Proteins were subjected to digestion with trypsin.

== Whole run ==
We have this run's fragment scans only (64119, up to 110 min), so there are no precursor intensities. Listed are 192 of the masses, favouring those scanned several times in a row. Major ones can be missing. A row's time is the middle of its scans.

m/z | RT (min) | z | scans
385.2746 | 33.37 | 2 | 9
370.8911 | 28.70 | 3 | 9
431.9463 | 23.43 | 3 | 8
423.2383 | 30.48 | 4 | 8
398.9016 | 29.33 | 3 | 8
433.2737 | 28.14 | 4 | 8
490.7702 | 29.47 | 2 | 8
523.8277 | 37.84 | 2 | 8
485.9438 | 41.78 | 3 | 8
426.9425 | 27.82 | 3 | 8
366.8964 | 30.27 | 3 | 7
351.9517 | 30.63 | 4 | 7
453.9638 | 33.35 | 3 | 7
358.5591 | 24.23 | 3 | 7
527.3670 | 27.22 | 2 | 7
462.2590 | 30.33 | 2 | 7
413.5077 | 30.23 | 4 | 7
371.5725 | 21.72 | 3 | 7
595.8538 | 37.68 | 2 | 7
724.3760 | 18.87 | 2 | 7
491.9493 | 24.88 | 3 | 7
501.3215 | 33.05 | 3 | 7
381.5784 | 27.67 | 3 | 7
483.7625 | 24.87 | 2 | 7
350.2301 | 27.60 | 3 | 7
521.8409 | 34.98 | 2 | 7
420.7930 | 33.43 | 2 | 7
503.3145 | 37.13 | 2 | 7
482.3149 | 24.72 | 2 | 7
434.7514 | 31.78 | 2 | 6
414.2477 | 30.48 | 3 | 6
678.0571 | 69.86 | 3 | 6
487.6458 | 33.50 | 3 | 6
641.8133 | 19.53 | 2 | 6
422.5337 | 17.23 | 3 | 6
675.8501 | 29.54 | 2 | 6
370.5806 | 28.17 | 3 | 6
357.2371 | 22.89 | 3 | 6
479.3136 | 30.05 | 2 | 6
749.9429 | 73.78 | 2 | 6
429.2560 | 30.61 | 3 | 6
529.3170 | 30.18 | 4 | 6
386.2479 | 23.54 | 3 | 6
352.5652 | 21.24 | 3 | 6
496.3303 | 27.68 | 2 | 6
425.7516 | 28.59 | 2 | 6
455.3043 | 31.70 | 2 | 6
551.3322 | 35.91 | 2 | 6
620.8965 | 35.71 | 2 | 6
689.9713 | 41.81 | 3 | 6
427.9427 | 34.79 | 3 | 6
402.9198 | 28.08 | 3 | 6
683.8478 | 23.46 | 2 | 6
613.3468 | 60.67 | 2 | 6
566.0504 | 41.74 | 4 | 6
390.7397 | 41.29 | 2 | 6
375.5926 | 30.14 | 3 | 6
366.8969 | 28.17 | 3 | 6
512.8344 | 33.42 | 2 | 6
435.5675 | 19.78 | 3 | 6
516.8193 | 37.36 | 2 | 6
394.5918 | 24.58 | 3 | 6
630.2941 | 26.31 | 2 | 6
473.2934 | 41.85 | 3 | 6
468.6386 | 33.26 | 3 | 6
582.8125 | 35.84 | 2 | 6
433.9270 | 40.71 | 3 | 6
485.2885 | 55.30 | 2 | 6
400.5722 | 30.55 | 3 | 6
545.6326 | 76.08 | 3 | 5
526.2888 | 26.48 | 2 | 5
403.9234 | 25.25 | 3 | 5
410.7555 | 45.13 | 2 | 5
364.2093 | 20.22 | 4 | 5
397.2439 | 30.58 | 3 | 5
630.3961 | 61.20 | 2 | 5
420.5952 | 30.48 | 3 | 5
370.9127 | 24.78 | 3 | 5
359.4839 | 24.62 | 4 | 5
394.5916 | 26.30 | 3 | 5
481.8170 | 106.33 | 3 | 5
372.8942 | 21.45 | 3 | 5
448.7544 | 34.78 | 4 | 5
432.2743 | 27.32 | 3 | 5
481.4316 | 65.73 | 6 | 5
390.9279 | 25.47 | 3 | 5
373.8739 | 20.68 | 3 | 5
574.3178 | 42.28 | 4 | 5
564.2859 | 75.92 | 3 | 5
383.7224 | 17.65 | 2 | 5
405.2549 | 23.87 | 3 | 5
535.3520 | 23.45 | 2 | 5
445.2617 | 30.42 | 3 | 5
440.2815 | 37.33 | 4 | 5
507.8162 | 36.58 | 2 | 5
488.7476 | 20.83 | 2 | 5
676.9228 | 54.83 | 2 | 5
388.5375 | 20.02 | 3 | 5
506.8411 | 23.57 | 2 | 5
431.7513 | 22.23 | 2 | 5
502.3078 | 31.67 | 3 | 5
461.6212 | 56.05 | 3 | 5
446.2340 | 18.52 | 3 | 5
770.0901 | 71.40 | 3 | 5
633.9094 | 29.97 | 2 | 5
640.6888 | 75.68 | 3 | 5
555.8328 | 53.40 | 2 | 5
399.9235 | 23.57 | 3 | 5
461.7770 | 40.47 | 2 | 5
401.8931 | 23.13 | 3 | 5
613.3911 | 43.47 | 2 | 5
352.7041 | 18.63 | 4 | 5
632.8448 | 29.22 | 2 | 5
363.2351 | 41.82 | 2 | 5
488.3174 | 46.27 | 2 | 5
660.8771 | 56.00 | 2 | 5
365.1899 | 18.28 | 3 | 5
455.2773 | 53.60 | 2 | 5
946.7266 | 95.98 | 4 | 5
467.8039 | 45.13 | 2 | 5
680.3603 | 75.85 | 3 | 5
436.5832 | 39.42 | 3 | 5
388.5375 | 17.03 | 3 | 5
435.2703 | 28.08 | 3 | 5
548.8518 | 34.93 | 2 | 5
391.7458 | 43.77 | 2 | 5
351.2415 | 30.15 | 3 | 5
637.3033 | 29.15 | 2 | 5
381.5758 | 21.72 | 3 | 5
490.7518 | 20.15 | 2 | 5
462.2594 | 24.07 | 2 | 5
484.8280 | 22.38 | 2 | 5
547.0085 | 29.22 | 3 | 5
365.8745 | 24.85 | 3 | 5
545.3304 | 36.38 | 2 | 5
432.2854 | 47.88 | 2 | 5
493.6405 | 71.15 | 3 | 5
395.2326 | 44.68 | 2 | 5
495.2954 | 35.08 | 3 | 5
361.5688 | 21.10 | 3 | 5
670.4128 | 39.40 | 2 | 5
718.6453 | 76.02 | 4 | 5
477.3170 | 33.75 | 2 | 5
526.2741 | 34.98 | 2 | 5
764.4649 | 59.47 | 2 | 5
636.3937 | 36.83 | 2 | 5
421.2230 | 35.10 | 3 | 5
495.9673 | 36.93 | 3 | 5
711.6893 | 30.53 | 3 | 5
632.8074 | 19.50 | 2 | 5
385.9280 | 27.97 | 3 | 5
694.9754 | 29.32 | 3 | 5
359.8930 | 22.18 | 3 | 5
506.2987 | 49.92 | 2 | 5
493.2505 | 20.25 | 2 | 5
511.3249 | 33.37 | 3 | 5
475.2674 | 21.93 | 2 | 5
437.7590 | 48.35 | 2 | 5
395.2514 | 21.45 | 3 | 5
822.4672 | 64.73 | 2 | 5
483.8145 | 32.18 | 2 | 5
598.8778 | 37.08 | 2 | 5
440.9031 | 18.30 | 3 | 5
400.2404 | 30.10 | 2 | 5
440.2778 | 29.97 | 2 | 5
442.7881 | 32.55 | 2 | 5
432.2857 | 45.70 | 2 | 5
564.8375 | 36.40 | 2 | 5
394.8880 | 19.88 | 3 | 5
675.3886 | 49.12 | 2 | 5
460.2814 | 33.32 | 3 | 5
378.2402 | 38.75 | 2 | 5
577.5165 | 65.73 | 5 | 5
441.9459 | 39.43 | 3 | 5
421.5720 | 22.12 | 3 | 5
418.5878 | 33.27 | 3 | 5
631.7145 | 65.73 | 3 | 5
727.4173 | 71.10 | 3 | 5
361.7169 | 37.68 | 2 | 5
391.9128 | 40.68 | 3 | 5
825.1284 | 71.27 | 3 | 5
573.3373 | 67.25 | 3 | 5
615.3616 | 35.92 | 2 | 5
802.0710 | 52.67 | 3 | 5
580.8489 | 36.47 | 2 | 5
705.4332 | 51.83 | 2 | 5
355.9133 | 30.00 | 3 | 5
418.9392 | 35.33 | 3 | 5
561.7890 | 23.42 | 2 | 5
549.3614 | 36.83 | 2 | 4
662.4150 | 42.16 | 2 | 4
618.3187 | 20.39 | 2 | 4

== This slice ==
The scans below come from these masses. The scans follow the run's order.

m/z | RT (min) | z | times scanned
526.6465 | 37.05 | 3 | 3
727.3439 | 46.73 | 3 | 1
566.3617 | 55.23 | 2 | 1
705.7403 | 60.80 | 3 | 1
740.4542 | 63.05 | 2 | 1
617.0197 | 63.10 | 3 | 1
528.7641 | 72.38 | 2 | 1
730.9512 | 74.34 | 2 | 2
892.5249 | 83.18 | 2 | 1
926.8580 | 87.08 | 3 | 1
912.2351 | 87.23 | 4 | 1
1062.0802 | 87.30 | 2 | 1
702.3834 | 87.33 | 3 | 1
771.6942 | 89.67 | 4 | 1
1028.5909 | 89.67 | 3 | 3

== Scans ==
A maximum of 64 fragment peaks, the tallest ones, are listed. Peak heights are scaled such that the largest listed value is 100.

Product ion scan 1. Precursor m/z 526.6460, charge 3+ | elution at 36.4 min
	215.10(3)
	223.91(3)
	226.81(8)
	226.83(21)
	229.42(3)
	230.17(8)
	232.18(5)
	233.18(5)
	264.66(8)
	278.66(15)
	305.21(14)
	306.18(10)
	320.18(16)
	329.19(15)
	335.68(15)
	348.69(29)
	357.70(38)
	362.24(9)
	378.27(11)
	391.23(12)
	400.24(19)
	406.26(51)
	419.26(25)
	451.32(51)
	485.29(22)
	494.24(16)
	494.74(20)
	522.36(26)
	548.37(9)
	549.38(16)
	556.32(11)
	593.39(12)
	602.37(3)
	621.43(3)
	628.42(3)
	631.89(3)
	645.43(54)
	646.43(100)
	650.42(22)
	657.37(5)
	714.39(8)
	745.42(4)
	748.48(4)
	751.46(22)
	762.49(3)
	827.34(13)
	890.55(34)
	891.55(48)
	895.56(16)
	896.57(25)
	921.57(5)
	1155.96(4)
Peaks accounted for:
| m/z | ion |
|---|---|
| 278.66 | b2++ |
| 305.21 | cleaved tag |
| 320.18 | b3-H2O++ |
| 329.19 | b3++ |
| 348.69 | b4-H2O++ |
| 357.70 | b4++ |
| 419.26 | b1 |
| 451.32 | y1 |
| 522.36 | y2 |
| 556.32 | b2 |
| 593.39 | y3 |
| 650.42 | y4 |
| 657.37 | b3 |
| 714.39 | b4 |
| 751.46 | y5 |
| 921.57 | y7 |
Candidate: [TMTpro]-NHTGITGAAK[TMTpro] - high

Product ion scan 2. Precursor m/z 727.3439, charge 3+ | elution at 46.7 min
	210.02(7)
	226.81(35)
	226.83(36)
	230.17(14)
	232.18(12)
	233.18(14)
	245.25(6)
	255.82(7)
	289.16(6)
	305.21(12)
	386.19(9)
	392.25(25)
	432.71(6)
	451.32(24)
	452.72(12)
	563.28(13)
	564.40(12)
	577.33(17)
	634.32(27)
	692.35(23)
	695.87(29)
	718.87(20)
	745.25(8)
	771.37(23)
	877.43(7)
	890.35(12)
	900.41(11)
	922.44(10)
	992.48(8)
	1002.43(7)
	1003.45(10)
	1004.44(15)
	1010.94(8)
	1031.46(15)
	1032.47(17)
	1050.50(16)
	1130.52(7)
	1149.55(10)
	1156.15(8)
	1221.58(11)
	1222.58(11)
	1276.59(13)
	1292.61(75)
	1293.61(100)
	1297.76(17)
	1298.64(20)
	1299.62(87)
Peaks accounted for:
| m/z | ion |
|---|---|
| 305.21 | cleaved tag |
| 386.19 | y7++ |
| 392.25 | b1 |
| 563.28 | y5 |
| 577.33 | b3 |
| 634.32 | y6 |
| 692.35 | b4 |
| 771.37 | y7 |
| 900.41 | y8 |
| 922.44 | b6 |
| 1031.46 | y9 |
| 1032.47 | y9 isotope |
| 1050.50 | b7 |
| 1130.52 | y10 |
Candidate: [TMTpro]-SGQDTEQVMEHAESATR - high

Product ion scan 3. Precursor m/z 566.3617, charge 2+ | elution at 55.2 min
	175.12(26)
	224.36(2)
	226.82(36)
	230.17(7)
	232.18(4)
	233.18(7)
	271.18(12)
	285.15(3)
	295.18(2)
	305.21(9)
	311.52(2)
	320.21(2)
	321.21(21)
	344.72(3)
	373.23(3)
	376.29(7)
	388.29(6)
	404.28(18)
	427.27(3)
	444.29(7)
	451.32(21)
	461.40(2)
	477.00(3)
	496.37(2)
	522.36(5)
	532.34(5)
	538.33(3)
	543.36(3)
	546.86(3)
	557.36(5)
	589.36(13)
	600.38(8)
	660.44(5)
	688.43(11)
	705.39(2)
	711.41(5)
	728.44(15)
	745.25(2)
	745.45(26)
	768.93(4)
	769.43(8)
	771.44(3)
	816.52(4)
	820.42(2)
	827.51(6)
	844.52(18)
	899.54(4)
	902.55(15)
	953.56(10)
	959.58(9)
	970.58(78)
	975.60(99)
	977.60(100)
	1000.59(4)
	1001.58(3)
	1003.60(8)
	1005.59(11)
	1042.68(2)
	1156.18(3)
Peaks accounted for:
| m/z | ion |
|---|---|
| 175.12 | y1 |
| 271.18 | y2-NH3 |
| 285.15 | internal-QGV |
| 305.21 | cleaved tag |
| 376.29 | a1 |
| 404.28 | b1 |
| 427.27 | y4-NH3 |
| 444.29 | y4 |
| 532.34 | b2 |
| 543.36 | y5 |
| 557.36 | precursor-H2O++ |
| 589.36 | b3 |
| 600.38 | y6 |
| 660.44 | a4 |
| 688.43 | b4 |
| 711.41 | y7-NH3 |
| 728.44 | y7 |
| 745.45 | b5 |
| 816.52 | a6 |
| 844.52 | b6 |
Candidate: [TMTpro]-VQGVGVLR - high

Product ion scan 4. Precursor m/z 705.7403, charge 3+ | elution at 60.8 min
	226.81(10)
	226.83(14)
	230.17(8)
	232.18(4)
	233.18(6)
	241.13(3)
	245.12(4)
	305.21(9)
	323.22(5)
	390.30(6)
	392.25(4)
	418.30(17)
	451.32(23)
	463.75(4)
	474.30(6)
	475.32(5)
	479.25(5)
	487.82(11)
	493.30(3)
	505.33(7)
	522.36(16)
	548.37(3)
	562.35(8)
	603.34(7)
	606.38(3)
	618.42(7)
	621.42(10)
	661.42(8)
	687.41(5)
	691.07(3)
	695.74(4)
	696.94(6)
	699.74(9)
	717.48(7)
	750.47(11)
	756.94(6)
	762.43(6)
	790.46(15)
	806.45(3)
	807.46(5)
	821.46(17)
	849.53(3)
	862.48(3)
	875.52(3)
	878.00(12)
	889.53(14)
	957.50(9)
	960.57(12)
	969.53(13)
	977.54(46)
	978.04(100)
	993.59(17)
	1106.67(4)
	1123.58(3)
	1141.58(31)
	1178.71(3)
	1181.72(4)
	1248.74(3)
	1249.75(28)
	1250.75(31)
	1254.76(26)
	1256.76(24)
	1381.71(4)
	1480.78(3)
Peaks accounted for:
| m/z | ion |
|---|---|
| 245.12 | y2-NH3 |
| 305.21 | cleaved tag |
| 392.25 | b1 |
| 474.30 | y4 |
| 479.25 | y9++ |
| 487.82 | b6++ |
| 505.33 | b2 |
| 603.34 | y5 |
| 699.74 | precursor-H2O+++ |
| 717.48 | b4 |
| 756.94 | b12++ |
| 821.46 | b13++ |
| 862.48 | y16++ |
| 878.00 | b14++ |
| 957.50 | y9 |
| 1123.58 | y11-H2O |
| 1141.58 | y11 |
| 1381.71 | y13-NH3 |
| 1480.78 | y14-NH3 |
Candidate: [TMTpro]-SILVTRPSPAGEELVSR - high
Likely interfering peptide: [TMTpro]-LGSVEVAK[TMTpro] [z=2] - y1 451.32, b2 475.32, y2 522.36, b3 562.35, y3 621.42, b4 661.42, y4 750.47, b5 790.46, y5 849.53, b6 889.53, b7 960.57, y7 993.59

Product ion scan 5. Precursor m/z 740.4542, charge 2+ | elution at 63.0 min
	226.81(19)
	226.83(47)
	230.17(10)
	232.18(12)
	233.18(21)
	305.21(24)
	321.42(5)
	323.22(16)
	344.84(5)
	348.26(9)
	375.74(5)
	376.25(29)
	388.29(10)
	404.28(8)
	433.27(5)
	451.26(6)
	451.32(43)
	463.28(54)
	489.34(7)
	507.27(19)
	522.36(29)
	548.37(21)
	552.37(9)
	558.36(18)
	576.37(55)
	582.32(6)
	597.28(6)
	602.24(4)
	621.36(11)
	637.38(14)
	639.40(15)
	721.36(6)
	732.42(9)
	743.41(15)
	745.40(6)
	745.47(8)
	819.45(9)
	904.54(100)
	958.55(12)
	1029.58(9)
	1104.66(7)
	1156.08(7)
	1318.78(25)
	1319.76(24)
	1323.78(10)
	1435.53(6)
Peaks accounted for:
| m/z | ion |
|---|---|
| 305.21 | cleaved tag |
| 348.26 | a1 |
| 375.74 | y4++ |
| 376.25 | b1 |
| 451.32 | y1 |
| 463.28 | b2 |
| 522.36 | y2 |
| 548.37 | a3 |
| 558.36 | b3-H2O |
| 576.37 | b3 |
| 637.38 | y3 |
| 904.54 | y6 |
| 958.55 | b7 |
| 1029.58 | b8 |
| 1104.66 | y8 |
Candidate: [TMTpro]-ASIPGIDAK[TMTpro] - fairly high

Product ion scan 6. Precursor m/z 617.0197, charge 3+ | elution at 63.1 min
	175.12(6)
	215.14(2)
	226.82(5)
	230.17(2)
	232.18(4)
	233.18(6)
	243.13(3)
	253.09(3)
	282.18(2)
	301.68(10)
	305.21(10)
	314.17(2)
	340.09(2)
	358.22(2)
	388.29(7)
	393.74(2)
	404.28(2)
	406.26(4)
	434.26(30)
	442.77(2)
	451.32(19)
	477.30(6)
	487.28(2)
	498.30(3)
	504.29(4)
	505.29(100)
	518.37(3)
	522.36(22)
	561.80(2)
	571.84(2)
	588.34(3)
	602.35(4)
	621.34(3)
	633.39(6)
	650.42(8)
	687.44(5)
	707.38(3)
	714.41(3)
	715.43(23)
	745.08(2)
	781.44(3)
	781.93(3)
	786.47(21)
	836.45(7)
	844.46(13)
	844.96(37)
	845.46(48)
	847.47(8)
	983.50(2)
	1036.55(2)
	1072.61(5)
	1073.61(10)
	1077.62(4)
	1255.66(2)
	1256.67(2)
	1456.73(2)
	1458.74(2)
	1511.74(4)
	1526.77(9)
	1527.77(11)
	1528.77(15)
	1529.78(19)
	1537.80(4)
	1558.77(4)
Peaks accounted for:
| m/z | ion |
|---|---|
| 175.12 | y1 |
| 305.21 | cleaved tag |
| 406.26 | a1 |
| 434.26 | b1 |
| 498.30 | b3++ |
| 571.84 | b4++ |
| 707.38 | y6 |
| 836.45 | y7-H2O |
| 983.50 | y8 |
Candidate: [TMTpro]-EK[TMTpro]EFTFNGIR - fairly high

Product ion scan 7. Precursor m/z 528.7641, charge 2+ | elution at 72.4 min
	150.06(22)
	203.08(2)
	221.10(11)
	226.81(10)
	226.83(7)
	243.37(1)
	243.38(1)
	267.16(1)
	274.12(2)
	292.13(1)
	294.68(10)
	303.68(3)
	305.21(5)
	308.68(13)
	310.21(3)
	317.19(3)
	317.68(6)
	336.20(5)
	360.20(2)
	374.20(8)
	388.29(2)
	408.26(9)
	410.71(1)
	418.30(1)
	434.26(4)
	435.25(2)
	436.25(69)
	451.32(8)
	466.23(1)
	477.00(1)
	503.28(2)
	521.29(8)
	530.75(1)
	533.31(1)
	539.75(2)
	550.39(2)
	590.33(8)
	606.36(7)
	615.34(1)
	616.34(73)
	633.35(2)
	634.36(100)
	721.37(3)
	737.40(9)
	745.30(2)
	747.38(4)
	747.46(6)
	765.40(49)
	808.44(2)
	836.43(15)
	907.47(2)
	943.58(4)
Peaks accounted for:
| m/z | ion |
|---|---|
| 150.06 | y1 |
| 203.08 | y2-H2O |
| 221.10 | y2 |
| 274.12 | y3-H2O |
| 292.13 | y3 |
| 305.21 | cleaved tag |
| 408.26 | a1 |
| 436.25 | b1 |
| 533.31 | b2 |
| 606.36 | a3 |
| 616.34 | b3-H2O |
| 634.36 | b3 |
| 737.40 | a4 |
| 747.38 | b4-H2O |
| 765.40 | b4 |
| 808.44 | a5 |
| 836.43 | b5 |
| 907.47 | b6 |
Candidate: [TMTpro]-MPTMAAM - high

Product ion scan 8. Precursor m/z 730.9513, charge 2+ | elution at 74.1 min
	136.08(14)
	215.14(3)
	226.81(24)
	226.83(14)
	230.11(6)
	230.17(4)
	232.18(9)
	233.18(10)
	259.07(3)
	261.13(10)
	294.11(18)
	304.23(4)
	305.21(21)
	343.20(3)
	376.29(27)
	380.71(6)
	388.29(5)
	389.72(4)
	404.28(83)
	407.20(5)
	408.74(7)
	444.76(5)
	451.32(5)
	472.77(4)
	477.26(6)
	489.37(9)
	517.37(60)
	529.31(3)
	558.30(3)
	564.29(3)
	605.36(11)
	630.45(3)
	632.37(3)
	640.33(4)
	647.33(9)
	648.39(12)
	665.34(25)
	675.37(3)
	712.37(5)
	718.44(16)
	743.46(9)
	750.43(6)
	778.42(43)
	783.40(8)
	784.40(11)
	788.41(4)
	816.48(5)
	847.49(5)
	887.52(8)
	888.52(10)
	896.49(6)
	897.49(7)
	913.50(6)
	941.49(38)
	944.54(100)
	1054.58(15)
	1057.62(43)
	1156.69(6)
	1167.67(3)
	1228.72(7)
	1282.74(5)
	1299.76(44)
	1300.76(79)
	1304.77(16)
Peaks accounted for:
| m/z | ion |
|---|---|
| 305.21 | cleaved tag |
| 376.29 | a1 |
| 404.28 | b1 |
| 451.32 | y1 |
| 472.77 | y6++ |
| 489.37 | a2 |
| 517.37 | b2 |
| 529.31 | y7++ |
| 605.36 | y3 |
| 718.44 | y4 |
| 743.46 | b4 |
| 847.49 | y5 |
| 944.54 | y6 |
| 1057.62 | y7 |
Candidate: [TMTpro]-VLPELN[Ammonia-loss]GK[TMTpro] - medium

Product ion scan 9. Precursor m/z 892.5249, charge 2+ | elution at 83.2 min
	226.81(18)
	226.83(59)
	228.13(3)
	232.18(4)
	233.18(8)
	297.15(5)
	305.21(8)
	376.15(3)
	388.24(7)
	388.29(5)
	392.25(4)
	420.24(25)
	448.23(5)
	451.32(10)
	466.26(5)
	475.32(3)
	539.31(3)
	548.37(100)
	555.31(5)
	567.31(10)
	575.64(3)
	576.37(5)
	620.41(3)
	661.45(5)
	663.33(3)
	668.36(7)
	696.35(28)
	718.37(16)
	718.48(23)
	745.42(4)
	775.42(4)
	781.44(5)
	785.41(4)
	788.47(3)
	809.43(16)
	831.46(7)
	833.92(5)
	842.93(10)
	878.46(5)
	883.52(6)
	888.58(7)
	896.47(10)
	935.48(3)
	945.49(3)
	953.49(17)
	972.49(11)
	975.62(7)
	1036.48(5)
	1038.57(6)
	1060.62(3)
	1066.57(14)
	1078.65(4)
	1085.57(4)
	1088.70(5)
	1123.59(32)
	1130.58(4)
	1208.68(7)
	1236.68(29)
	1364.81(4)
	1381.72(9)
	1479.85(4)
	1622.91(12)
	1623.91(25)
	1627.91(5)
Peaks accounted for:
| m/z | ion |
|---|---|
| 228.13 | internal-GIG |
| 305.21 | cleaved tag |
| 392.25 | a1 |
| 420.24 | b1 |
| 451.32 | y1 |
| 539.31 | a2 |
| 548.37 | y2 |
| 567.31 | b2 |
| 661.45 | y3 |
| 668.36 | a3 |
| 696.35 | b3 |
| 718.48 | y4 |
| 781.44 | a4 |
| 809.43 | b4 |
| 878.46 | b5-H2O |
| 883.52 | precursor-H2O++ |
| 888.58 | y6 |
| 896.47 | b5 |
| 935.48 | b6-H2O |
| 953.49 | b6 |
| 975.62 | y7 |
| 1066.57 | b7 |
| 1088.70 | y8 |
| 1123.59 | b8 |
| 1208.68 | a9 |
| 1236.68 | b9 |
| 1364.81 | y10 |
Candidate: [TMTpro]-DFELSGIGLPK[TMTpro] - high

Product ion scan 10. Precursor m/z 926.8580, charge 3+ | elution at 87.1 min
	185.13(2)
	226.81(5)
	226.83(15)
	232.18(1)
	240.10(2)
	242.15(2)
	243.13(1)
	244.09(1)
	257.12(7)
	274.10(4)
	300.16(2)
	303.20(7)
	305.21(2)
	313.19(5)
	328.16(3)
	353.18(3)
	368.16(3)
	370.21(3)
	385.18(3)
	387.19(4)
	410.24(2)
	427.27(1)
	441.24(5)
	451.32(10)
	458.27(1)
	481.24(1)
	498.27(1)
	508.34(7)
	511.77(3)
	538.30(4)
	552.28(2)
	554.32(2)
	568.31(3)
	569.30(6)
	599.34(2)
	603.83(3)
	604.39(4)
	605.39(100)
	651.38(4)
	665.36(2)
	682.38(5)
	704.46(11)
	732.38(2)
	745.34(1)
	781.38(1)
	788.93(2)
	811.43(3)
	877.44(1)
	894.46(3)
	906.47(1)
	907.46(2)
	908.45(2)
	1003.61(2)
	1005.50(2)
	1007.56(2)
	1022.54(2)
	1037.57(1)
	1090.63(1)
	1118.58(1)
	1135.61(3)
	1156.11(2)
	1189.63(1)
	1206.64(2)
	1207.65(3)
Peaks accounted for:
| m/z | ion |
|---|---|
| 185.13 | b2 |
| 242.15 | internal-IQ |
| 243.13 | internal-IE |
| 244.09 | internal-EN |
| 257.12 | internal-QQ |
| 274.10 | internal-SGE |
| 300.16 | internal-GEL |
| 303.20 | y3++ |
| 305.21 | cleaved tag |
| 313.19 | b3 |
| 328.16 | internal-AQQ |
| 370.21 | internal-IQQ |
| 385.18 | internal-QQQ |
| 387.19 | internal-LSGE |
| 410.24 | internal-PLAQ |
| 441.24 | b4 |
| 451.32 | y1 |
| 498.27 | internal-IQQQ |
| 508.34 | y2 |
| 538.30 | internal-PLAQQ |
| 552.28 | b5-NH3 |
| 569.30 | b5 |
| 605.39 | y3 |
| 651.38 | internal-PLAQQI |
| 665.36 | b6-NH3 |
| 682.38 | b6 |
| 704.46 | y4 |
| 811.43 | b7 |
| 907.46 | b8-H2O |
| 908.45 | b8-NH3 |
| 1003.61 | y7 |
| 1005.50 | b9-NH3 |
| 1118.58 | b10-NH3 |
| 1135.61 | b10 |
| 1206.64 | b11 |
Candidate: AIQQQIENPLAQQILSGELVPGK[TMTpro] - high

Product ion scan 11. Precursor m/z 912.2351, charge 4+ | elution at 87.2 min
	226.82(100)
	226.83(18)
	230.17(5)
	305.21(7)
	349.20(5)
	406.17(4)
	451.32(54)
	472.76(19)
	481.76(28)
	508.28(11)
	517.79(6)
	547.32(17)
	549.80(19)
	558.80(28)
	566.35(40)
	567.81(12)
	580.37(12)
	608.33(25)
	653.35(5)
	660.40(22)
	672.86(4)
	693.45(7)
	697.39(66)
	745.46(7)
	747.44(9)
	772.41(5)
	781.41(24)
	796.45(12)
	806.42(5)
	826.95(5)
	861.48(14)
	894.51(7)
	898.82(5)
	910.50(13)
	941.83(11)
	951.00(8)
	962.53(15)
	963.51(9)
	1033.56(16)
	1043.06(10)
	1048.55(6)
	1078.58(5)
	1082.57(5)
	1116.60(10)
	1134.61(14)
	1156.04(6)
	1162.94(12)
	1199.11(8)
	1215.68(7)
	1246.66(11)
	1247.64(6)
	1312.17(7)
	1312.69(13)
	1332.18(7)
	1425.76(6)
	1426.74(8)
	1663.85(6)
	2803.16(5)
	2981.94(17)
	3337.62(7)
Peaks accounted for:
| m/z | ion |
|---|---|
| 305.21 | cleaved tag |
| 349.20 | y3++ |
| 451.32 | y1 |
| 547.32 | b2 |
| 566.35 | y2 |
| 660.40 | b3 |
| 697.39 | y3 |
| 747.44 | b4 |
| 796.45 | y4 |
| 861.48 | b5 |
| 910.50 | y5 |
| 951.00 | y15++ |
| 962.53 | b6 |
| 1033.56 | b7 |
| 1043.06 | y17++ |
| 1048.55 | b18++ |
| 1078.58 | y18++ |
| 1116.60 | b8-H2O |
| 1134.61 | b8 |
| 1215.68 | b9-H2O |
| 1246.66 | b22++ |
| 1312.17 | b23++ |
| 1425.76 | b25++ |
Candidate: [TMTpro]-NQLSNTATVEQAALGGVHPVAEMLNVMDK[TMTpro] - high

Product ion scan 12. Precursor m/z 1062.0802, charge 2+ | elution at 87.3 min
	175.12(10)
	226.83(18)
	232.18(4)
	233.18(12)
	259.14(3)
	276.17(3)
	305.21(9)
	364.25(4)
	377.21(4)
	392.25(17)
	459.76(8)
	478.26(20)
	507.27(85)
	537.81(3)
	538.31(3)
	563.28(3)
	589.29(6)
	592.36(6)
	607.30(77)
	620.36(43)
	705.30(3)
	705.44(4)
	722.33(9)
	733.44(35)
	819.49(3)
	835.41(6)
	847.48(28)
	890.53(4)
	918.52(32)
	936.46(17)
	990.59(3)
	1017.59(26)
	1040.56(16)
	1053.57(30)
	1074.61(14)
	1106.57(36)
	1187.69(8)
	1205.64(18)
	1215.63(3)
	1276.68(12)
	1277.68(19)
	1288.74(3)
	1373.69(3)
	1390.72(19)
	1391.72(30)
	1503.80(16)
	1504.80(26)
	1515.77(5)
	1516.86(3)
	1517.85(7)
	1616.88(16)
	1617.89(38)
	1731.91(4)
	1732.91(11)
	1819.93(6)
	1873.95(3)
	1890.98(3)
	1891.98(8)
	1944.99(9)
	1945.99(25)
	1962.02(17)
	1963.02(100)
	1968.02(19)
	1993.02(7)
Peaks accounted for:
| m/z | ion |
|---|---|
| 175.12 | y1 |
| 259.14 | y2-NH3 |
| 276.17 | y2 |
| 305.21 | cleaved tag |
| 364.25 | a1 |
| 377.21 | y3 |
| 392.25 | b1 |
| 478.26 | y4 |
| 507.27 | b2 |
| 589.29 | y5-H2O |
| 592.36 | a3 |
| 607.30 | y5 |
| 620.36 | b3 |
| 705.30 | y6-NH3 |
| 705.44 | a4 |
| 722.33 | y6 |
| 733.44 | b4 |
| 819.49 | a5 |
| 835.41 | y7 |
| 847.48 | b5 |
| 890.53 | a6 |
| 918.52 | b6 |
| 936.46 | y8 |
| 1017.59 | b7 |
| 1053.57 | precursor-NH3++ |
| 1074.61 | b8 |
| 1106.57 | y10 |
| 1187.69 | b9 |
| 1205.64 | y11 |
| 1276.68 | y12 |
| 1277.68 | y12 isotope |
| 1288.74 | b10 |
| 1373.69 | y13-NH3 |
| 1390.72 | y13 |
| 1391.72 | y13 isotope |
| 1503.80 | y14 |
| 1504.80 | y14 isotope |
| 1516.86 | b12 |
| 1616.88 | y15 |
| 1731.91 | y16 |
Candidate: [TMTpro]-SDILNAVGITLDETTTR - high

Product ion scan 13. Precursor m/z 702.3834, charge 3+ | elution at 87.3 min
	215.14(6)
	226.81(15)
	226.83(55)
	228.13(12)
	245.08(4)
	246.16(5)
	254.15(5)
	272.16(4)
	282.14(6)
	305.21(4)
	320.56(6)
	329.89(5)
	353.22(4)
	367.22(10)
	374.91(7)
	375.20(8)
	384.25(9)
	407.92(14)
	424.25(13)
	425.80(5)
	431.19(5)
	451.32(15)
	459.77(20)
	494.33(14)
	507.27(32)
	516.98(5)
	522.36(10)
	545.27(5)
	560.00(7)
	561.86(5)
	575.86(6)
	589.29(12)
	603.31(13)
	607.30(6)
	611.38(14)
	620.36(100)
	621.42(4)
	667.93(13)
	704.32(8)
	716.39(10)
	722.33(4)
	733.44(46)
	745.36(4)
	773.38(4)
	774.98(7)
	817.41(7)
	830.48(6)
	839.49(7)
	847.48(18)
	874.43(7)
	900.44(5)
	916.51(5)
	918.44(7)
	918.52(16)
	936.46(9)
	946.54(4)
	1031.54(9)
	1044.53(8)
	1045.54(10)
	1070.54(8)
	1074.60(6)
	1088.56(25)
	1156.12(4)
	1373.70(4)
Peaks accounted for: no assignments
Candidate: not identified

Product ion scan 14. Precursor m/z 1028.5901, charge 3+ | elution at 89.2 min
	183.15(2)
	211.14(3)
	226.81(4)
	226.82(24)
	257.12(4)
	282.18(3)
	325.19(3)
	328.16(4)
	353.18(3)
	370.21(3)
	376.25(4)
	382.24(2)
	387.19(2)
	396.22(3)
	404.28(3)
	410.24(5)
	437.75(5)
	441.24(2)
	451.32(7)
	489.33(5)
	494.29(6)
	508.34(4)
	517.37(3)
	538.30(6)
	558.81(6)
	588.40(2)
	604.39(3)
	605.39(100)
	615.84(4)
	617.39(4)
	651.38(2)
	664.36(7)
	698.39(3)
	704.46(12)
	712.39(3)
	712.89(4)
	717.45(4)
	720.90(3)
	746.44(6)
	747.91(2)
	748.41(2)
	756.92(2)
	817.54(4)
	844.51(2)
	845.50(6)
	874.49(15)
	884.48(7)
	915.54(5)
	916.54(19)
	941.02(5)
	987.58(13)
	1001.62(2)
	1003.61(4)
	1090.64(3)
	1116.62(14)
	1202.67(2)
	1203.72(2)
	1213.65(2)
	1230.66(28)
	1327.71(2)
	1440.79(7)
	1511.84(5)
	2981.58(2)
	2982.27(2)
Compared with scan 10, the neutral mass is about 305.20 Da heavier. The peaks in common include that scan's y1, y2, y3, y4 and y7. Shifted by that mass: that scan's b4 to 746.44, b5 to 874.49, b6 to 987.58, b7 to 1116.62, b10 to 1440.79.
Peaks accounted for:
| m/z | ion |
|---|---|
| 183.15 | internal-PL-CO |
| 211.14 | internal-PL |
| 257.12 | internal-QQ |
| 282.18 | internal-PLA |
| 325.19 | internal-NPL |
| 328.16 | internal-AQQ |
| 370.21 | internal-QQI |
| 376.25 | b1 |
| 387.19 | internal-LSGE |
| 396.22 | internal-NPLA |
| 410.24 | internal-PLAQ |
| 441.24 | internal-LAQQ |
| 451.32 | y1 |
| 489.33 | b2 |
| 508.34 | y2 |
| 538.30 | internal-PLAQQ |
| 605.39 | y3 |
| 617.39 | b3 |
| 651.38 | internal-PLAQQI |
| 704.46 | y4 |
| 746.44 | b4 |
| 817.54 | y5 |
| 874.49 | b5 |
| 987.58 | b6 |
| 1003.61 | y7 |
| 1090.64 | y8 |
| 1116.62 | b7 |
| 1202.67 | a8 |
| 1203.72 | y9 |
| 1230.66 | b8 |
| 1327.71 | b9 |
| 1440.79 | b10 |
| 1511.84 | b11 |
Candidate: [TMTpro]-AIQQ[Deamidated]QIENPLAQQILSGELVPGK[TMTpro] - fairly high

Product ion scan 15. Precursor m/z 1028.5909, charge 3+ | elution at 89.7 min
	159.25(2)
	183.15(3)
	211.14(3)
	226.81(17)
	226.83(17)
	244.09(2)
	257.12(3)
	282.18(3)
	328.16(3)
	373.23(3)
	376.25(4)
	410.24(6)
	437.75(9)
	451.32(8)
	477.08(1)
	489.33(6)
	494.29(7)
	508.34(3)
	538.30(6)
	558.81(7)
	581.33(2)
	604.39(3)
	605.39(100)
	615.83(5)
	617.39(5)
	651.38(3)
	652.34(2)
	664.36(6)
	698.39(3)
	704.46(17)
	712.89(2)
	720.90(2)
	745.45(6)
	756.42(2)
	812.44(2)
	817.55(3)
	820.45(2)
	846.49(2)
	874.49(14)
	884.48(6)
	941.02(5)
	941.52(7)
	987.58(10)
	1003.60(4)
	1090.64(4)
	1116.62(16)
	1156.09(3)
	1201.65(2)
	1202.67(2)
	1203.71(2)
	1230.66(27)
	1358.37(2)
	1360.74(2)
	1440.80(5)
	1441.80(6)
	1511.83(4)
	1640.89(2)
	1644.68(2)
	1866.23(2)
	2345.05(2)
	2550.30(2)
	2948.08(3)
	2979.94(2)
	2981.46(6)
The same precursor as scan 14 and at about the same time. A modification may sit on another residue here, which would move the fragments between the two sites. Recurring here: scan 14's b11, y1, y2, y3, y4, y5, y7 and y8.
Peaks accounted for:
| m/z | ion |
|---|---|
| 183.15 | internal-PL-CO |
| 211.14 | internal-PL |
| 244.09 | internal-EN |
| 257.12 | internal-QQ |
| 282.18 | internal-PLA |
| 328.16 | internal-AQQ |
| 376.25 | b1 |
| 410.24 | internal-PLAQ |
| 451.32 | y1 |
| 489.33 | b2 |
| 508.34 | y2 |
| 538.30 | internal-PLAQQ |
| 605.39 | y3 |
| 617.39 | b3 |
| 651.38 | internal-PLAQQI |
| 704.46 | y4 |
| 745.45 | b4 |
| 817.55 | y5 |
| 874.49 | b5 |
| 987.58 | b6 |
| 1003.60 | y7 |
| 1090.64 | y8 |
| 1116.62 | b7 |
| 1202.67 | a8 |
| 1230.66 | b8 |
| 1440.80 | b10 |
| 1441.80 | b10 isotope |
| 1511.83 | b11 |
Candidate: [TMTpro]-AIQQQ[Deamidated]IENPLAQQILSGELVPGK[TMTpro] - high

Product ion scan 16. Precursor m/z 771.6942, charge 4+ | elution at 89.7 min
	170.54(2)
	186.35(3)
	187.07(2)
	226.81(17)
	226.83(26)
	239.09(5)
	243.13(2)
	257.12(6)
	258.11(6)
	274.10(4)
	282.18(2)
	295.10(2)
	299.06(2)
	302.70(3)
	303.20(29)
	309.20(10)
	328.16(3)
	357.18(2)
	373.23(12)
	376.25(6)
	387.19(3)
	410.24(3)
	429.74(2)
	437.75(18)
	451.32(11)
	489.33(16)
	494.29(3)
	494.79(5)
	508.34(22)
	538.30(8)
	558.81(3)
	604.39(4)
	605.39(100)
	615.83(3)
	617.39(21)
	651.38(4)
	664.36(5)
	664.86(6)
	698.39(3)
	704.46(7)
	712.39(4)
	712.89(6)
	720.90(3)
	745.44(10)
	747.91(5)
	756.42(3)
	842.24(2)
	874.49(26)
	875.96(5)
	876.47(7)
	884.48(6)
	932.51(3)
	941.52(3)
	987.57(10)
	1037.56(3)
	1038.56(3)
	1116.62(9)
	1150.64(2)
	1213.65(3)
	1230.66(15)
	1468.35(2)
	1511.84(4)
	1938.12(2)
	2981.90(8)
The same neutral mass as scan 14, at another charge and at about the same time. A modification may sit on another residue here, which would move the fragments between the two sites. Shared peaks include that scan's b6, b7, b8, b11, y1, y2, y3 and y4.
Peaks accounted for:
| m/z | ion |
|---|---|
| 187.07 | internal-GE |
| 243.13 | internal-Q[Deamidated]I |
| 257.12 | internal-QQ |
| 258.11 | internal-QQ[Deamidated] |
| 274.10 | internal-SGE |
| 282.18 | internal-PLA |
| 303.20 | y3++ |
| 328.16 | internal-AQQ |
| 357.18 | internal-IEN |
| 376.25 | b1 |
| 387.19 | internal-LSGE |
| 410.24 | internal-PLAQ |
| 451.32 | y1 |
| 489.33 | b2 |
| 508.34 | y2 |
| 538.30 | internal-PLAQQ |
| 605.39 | y3 |
| 617.39 | b3 |
| 651.38 | internal-PLAQQI |
| 704.46 | y4 |
| 745.44 | b4 |
| 874.49 | b5 |
| 987.57 | b6 |
| 1116.62 | b7 |
| 1230.66 | b8 |
| 1511.84 | b11 |
Candidate: [TMTpro]-AIQQQ[Deamidated]IENPLAQQILSGELVPGK[TMTpro] - high

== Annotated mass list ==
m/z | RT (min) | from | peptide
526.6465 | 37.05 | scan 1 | [TMTpro]-NHTGITGAAK[TMTpro]
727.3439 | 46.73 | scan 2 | [TMTpro]-SGQDTEQVMEHAESATR
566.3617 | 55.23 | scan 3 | [TMTpro]-VQGVGVLR
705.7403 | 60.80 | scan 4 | [TMTpro]-SILVTRPSPAGEELVSR
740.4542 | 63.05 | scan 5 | [TMTpro]-ASIPGIDAK[TMTpro]
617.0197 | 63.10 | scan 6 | [TMTpro]-EK[TMTpro]EFTFNGIR
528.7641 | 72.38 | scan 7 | [TMTpro]-MPTMAAM
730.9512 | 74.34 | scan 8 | [TMTpro]-VLPELN[Ammonia-loss]GK[TMTpro] (uncertain)
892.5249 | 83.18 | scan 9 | [TMTpro]-DFELSGIGLPK[TMTpro]
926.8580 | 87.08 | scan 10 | AIQQQIENPLAQQILSGELVPGK[TMTpro]
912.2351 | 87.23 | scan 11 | [TMTpro]-NQLSNTATVEQAALGGVHPVAEMLNVMDK[TMTpro]
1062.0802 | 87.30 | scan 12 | [TMTpro]-SDILNAVGITLDETTTR
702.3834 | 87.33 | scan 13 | unlabelled
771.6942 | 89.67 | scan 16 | [TMTpro]-AIQQQ[Deamidated]IENPLAQQILSGELVPGK[TMTpro]
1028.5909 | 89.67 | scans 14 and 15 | [TMTpro]-AIQQQ[Deamidated]IENPLAQQILSGELVPGK[TMTpro]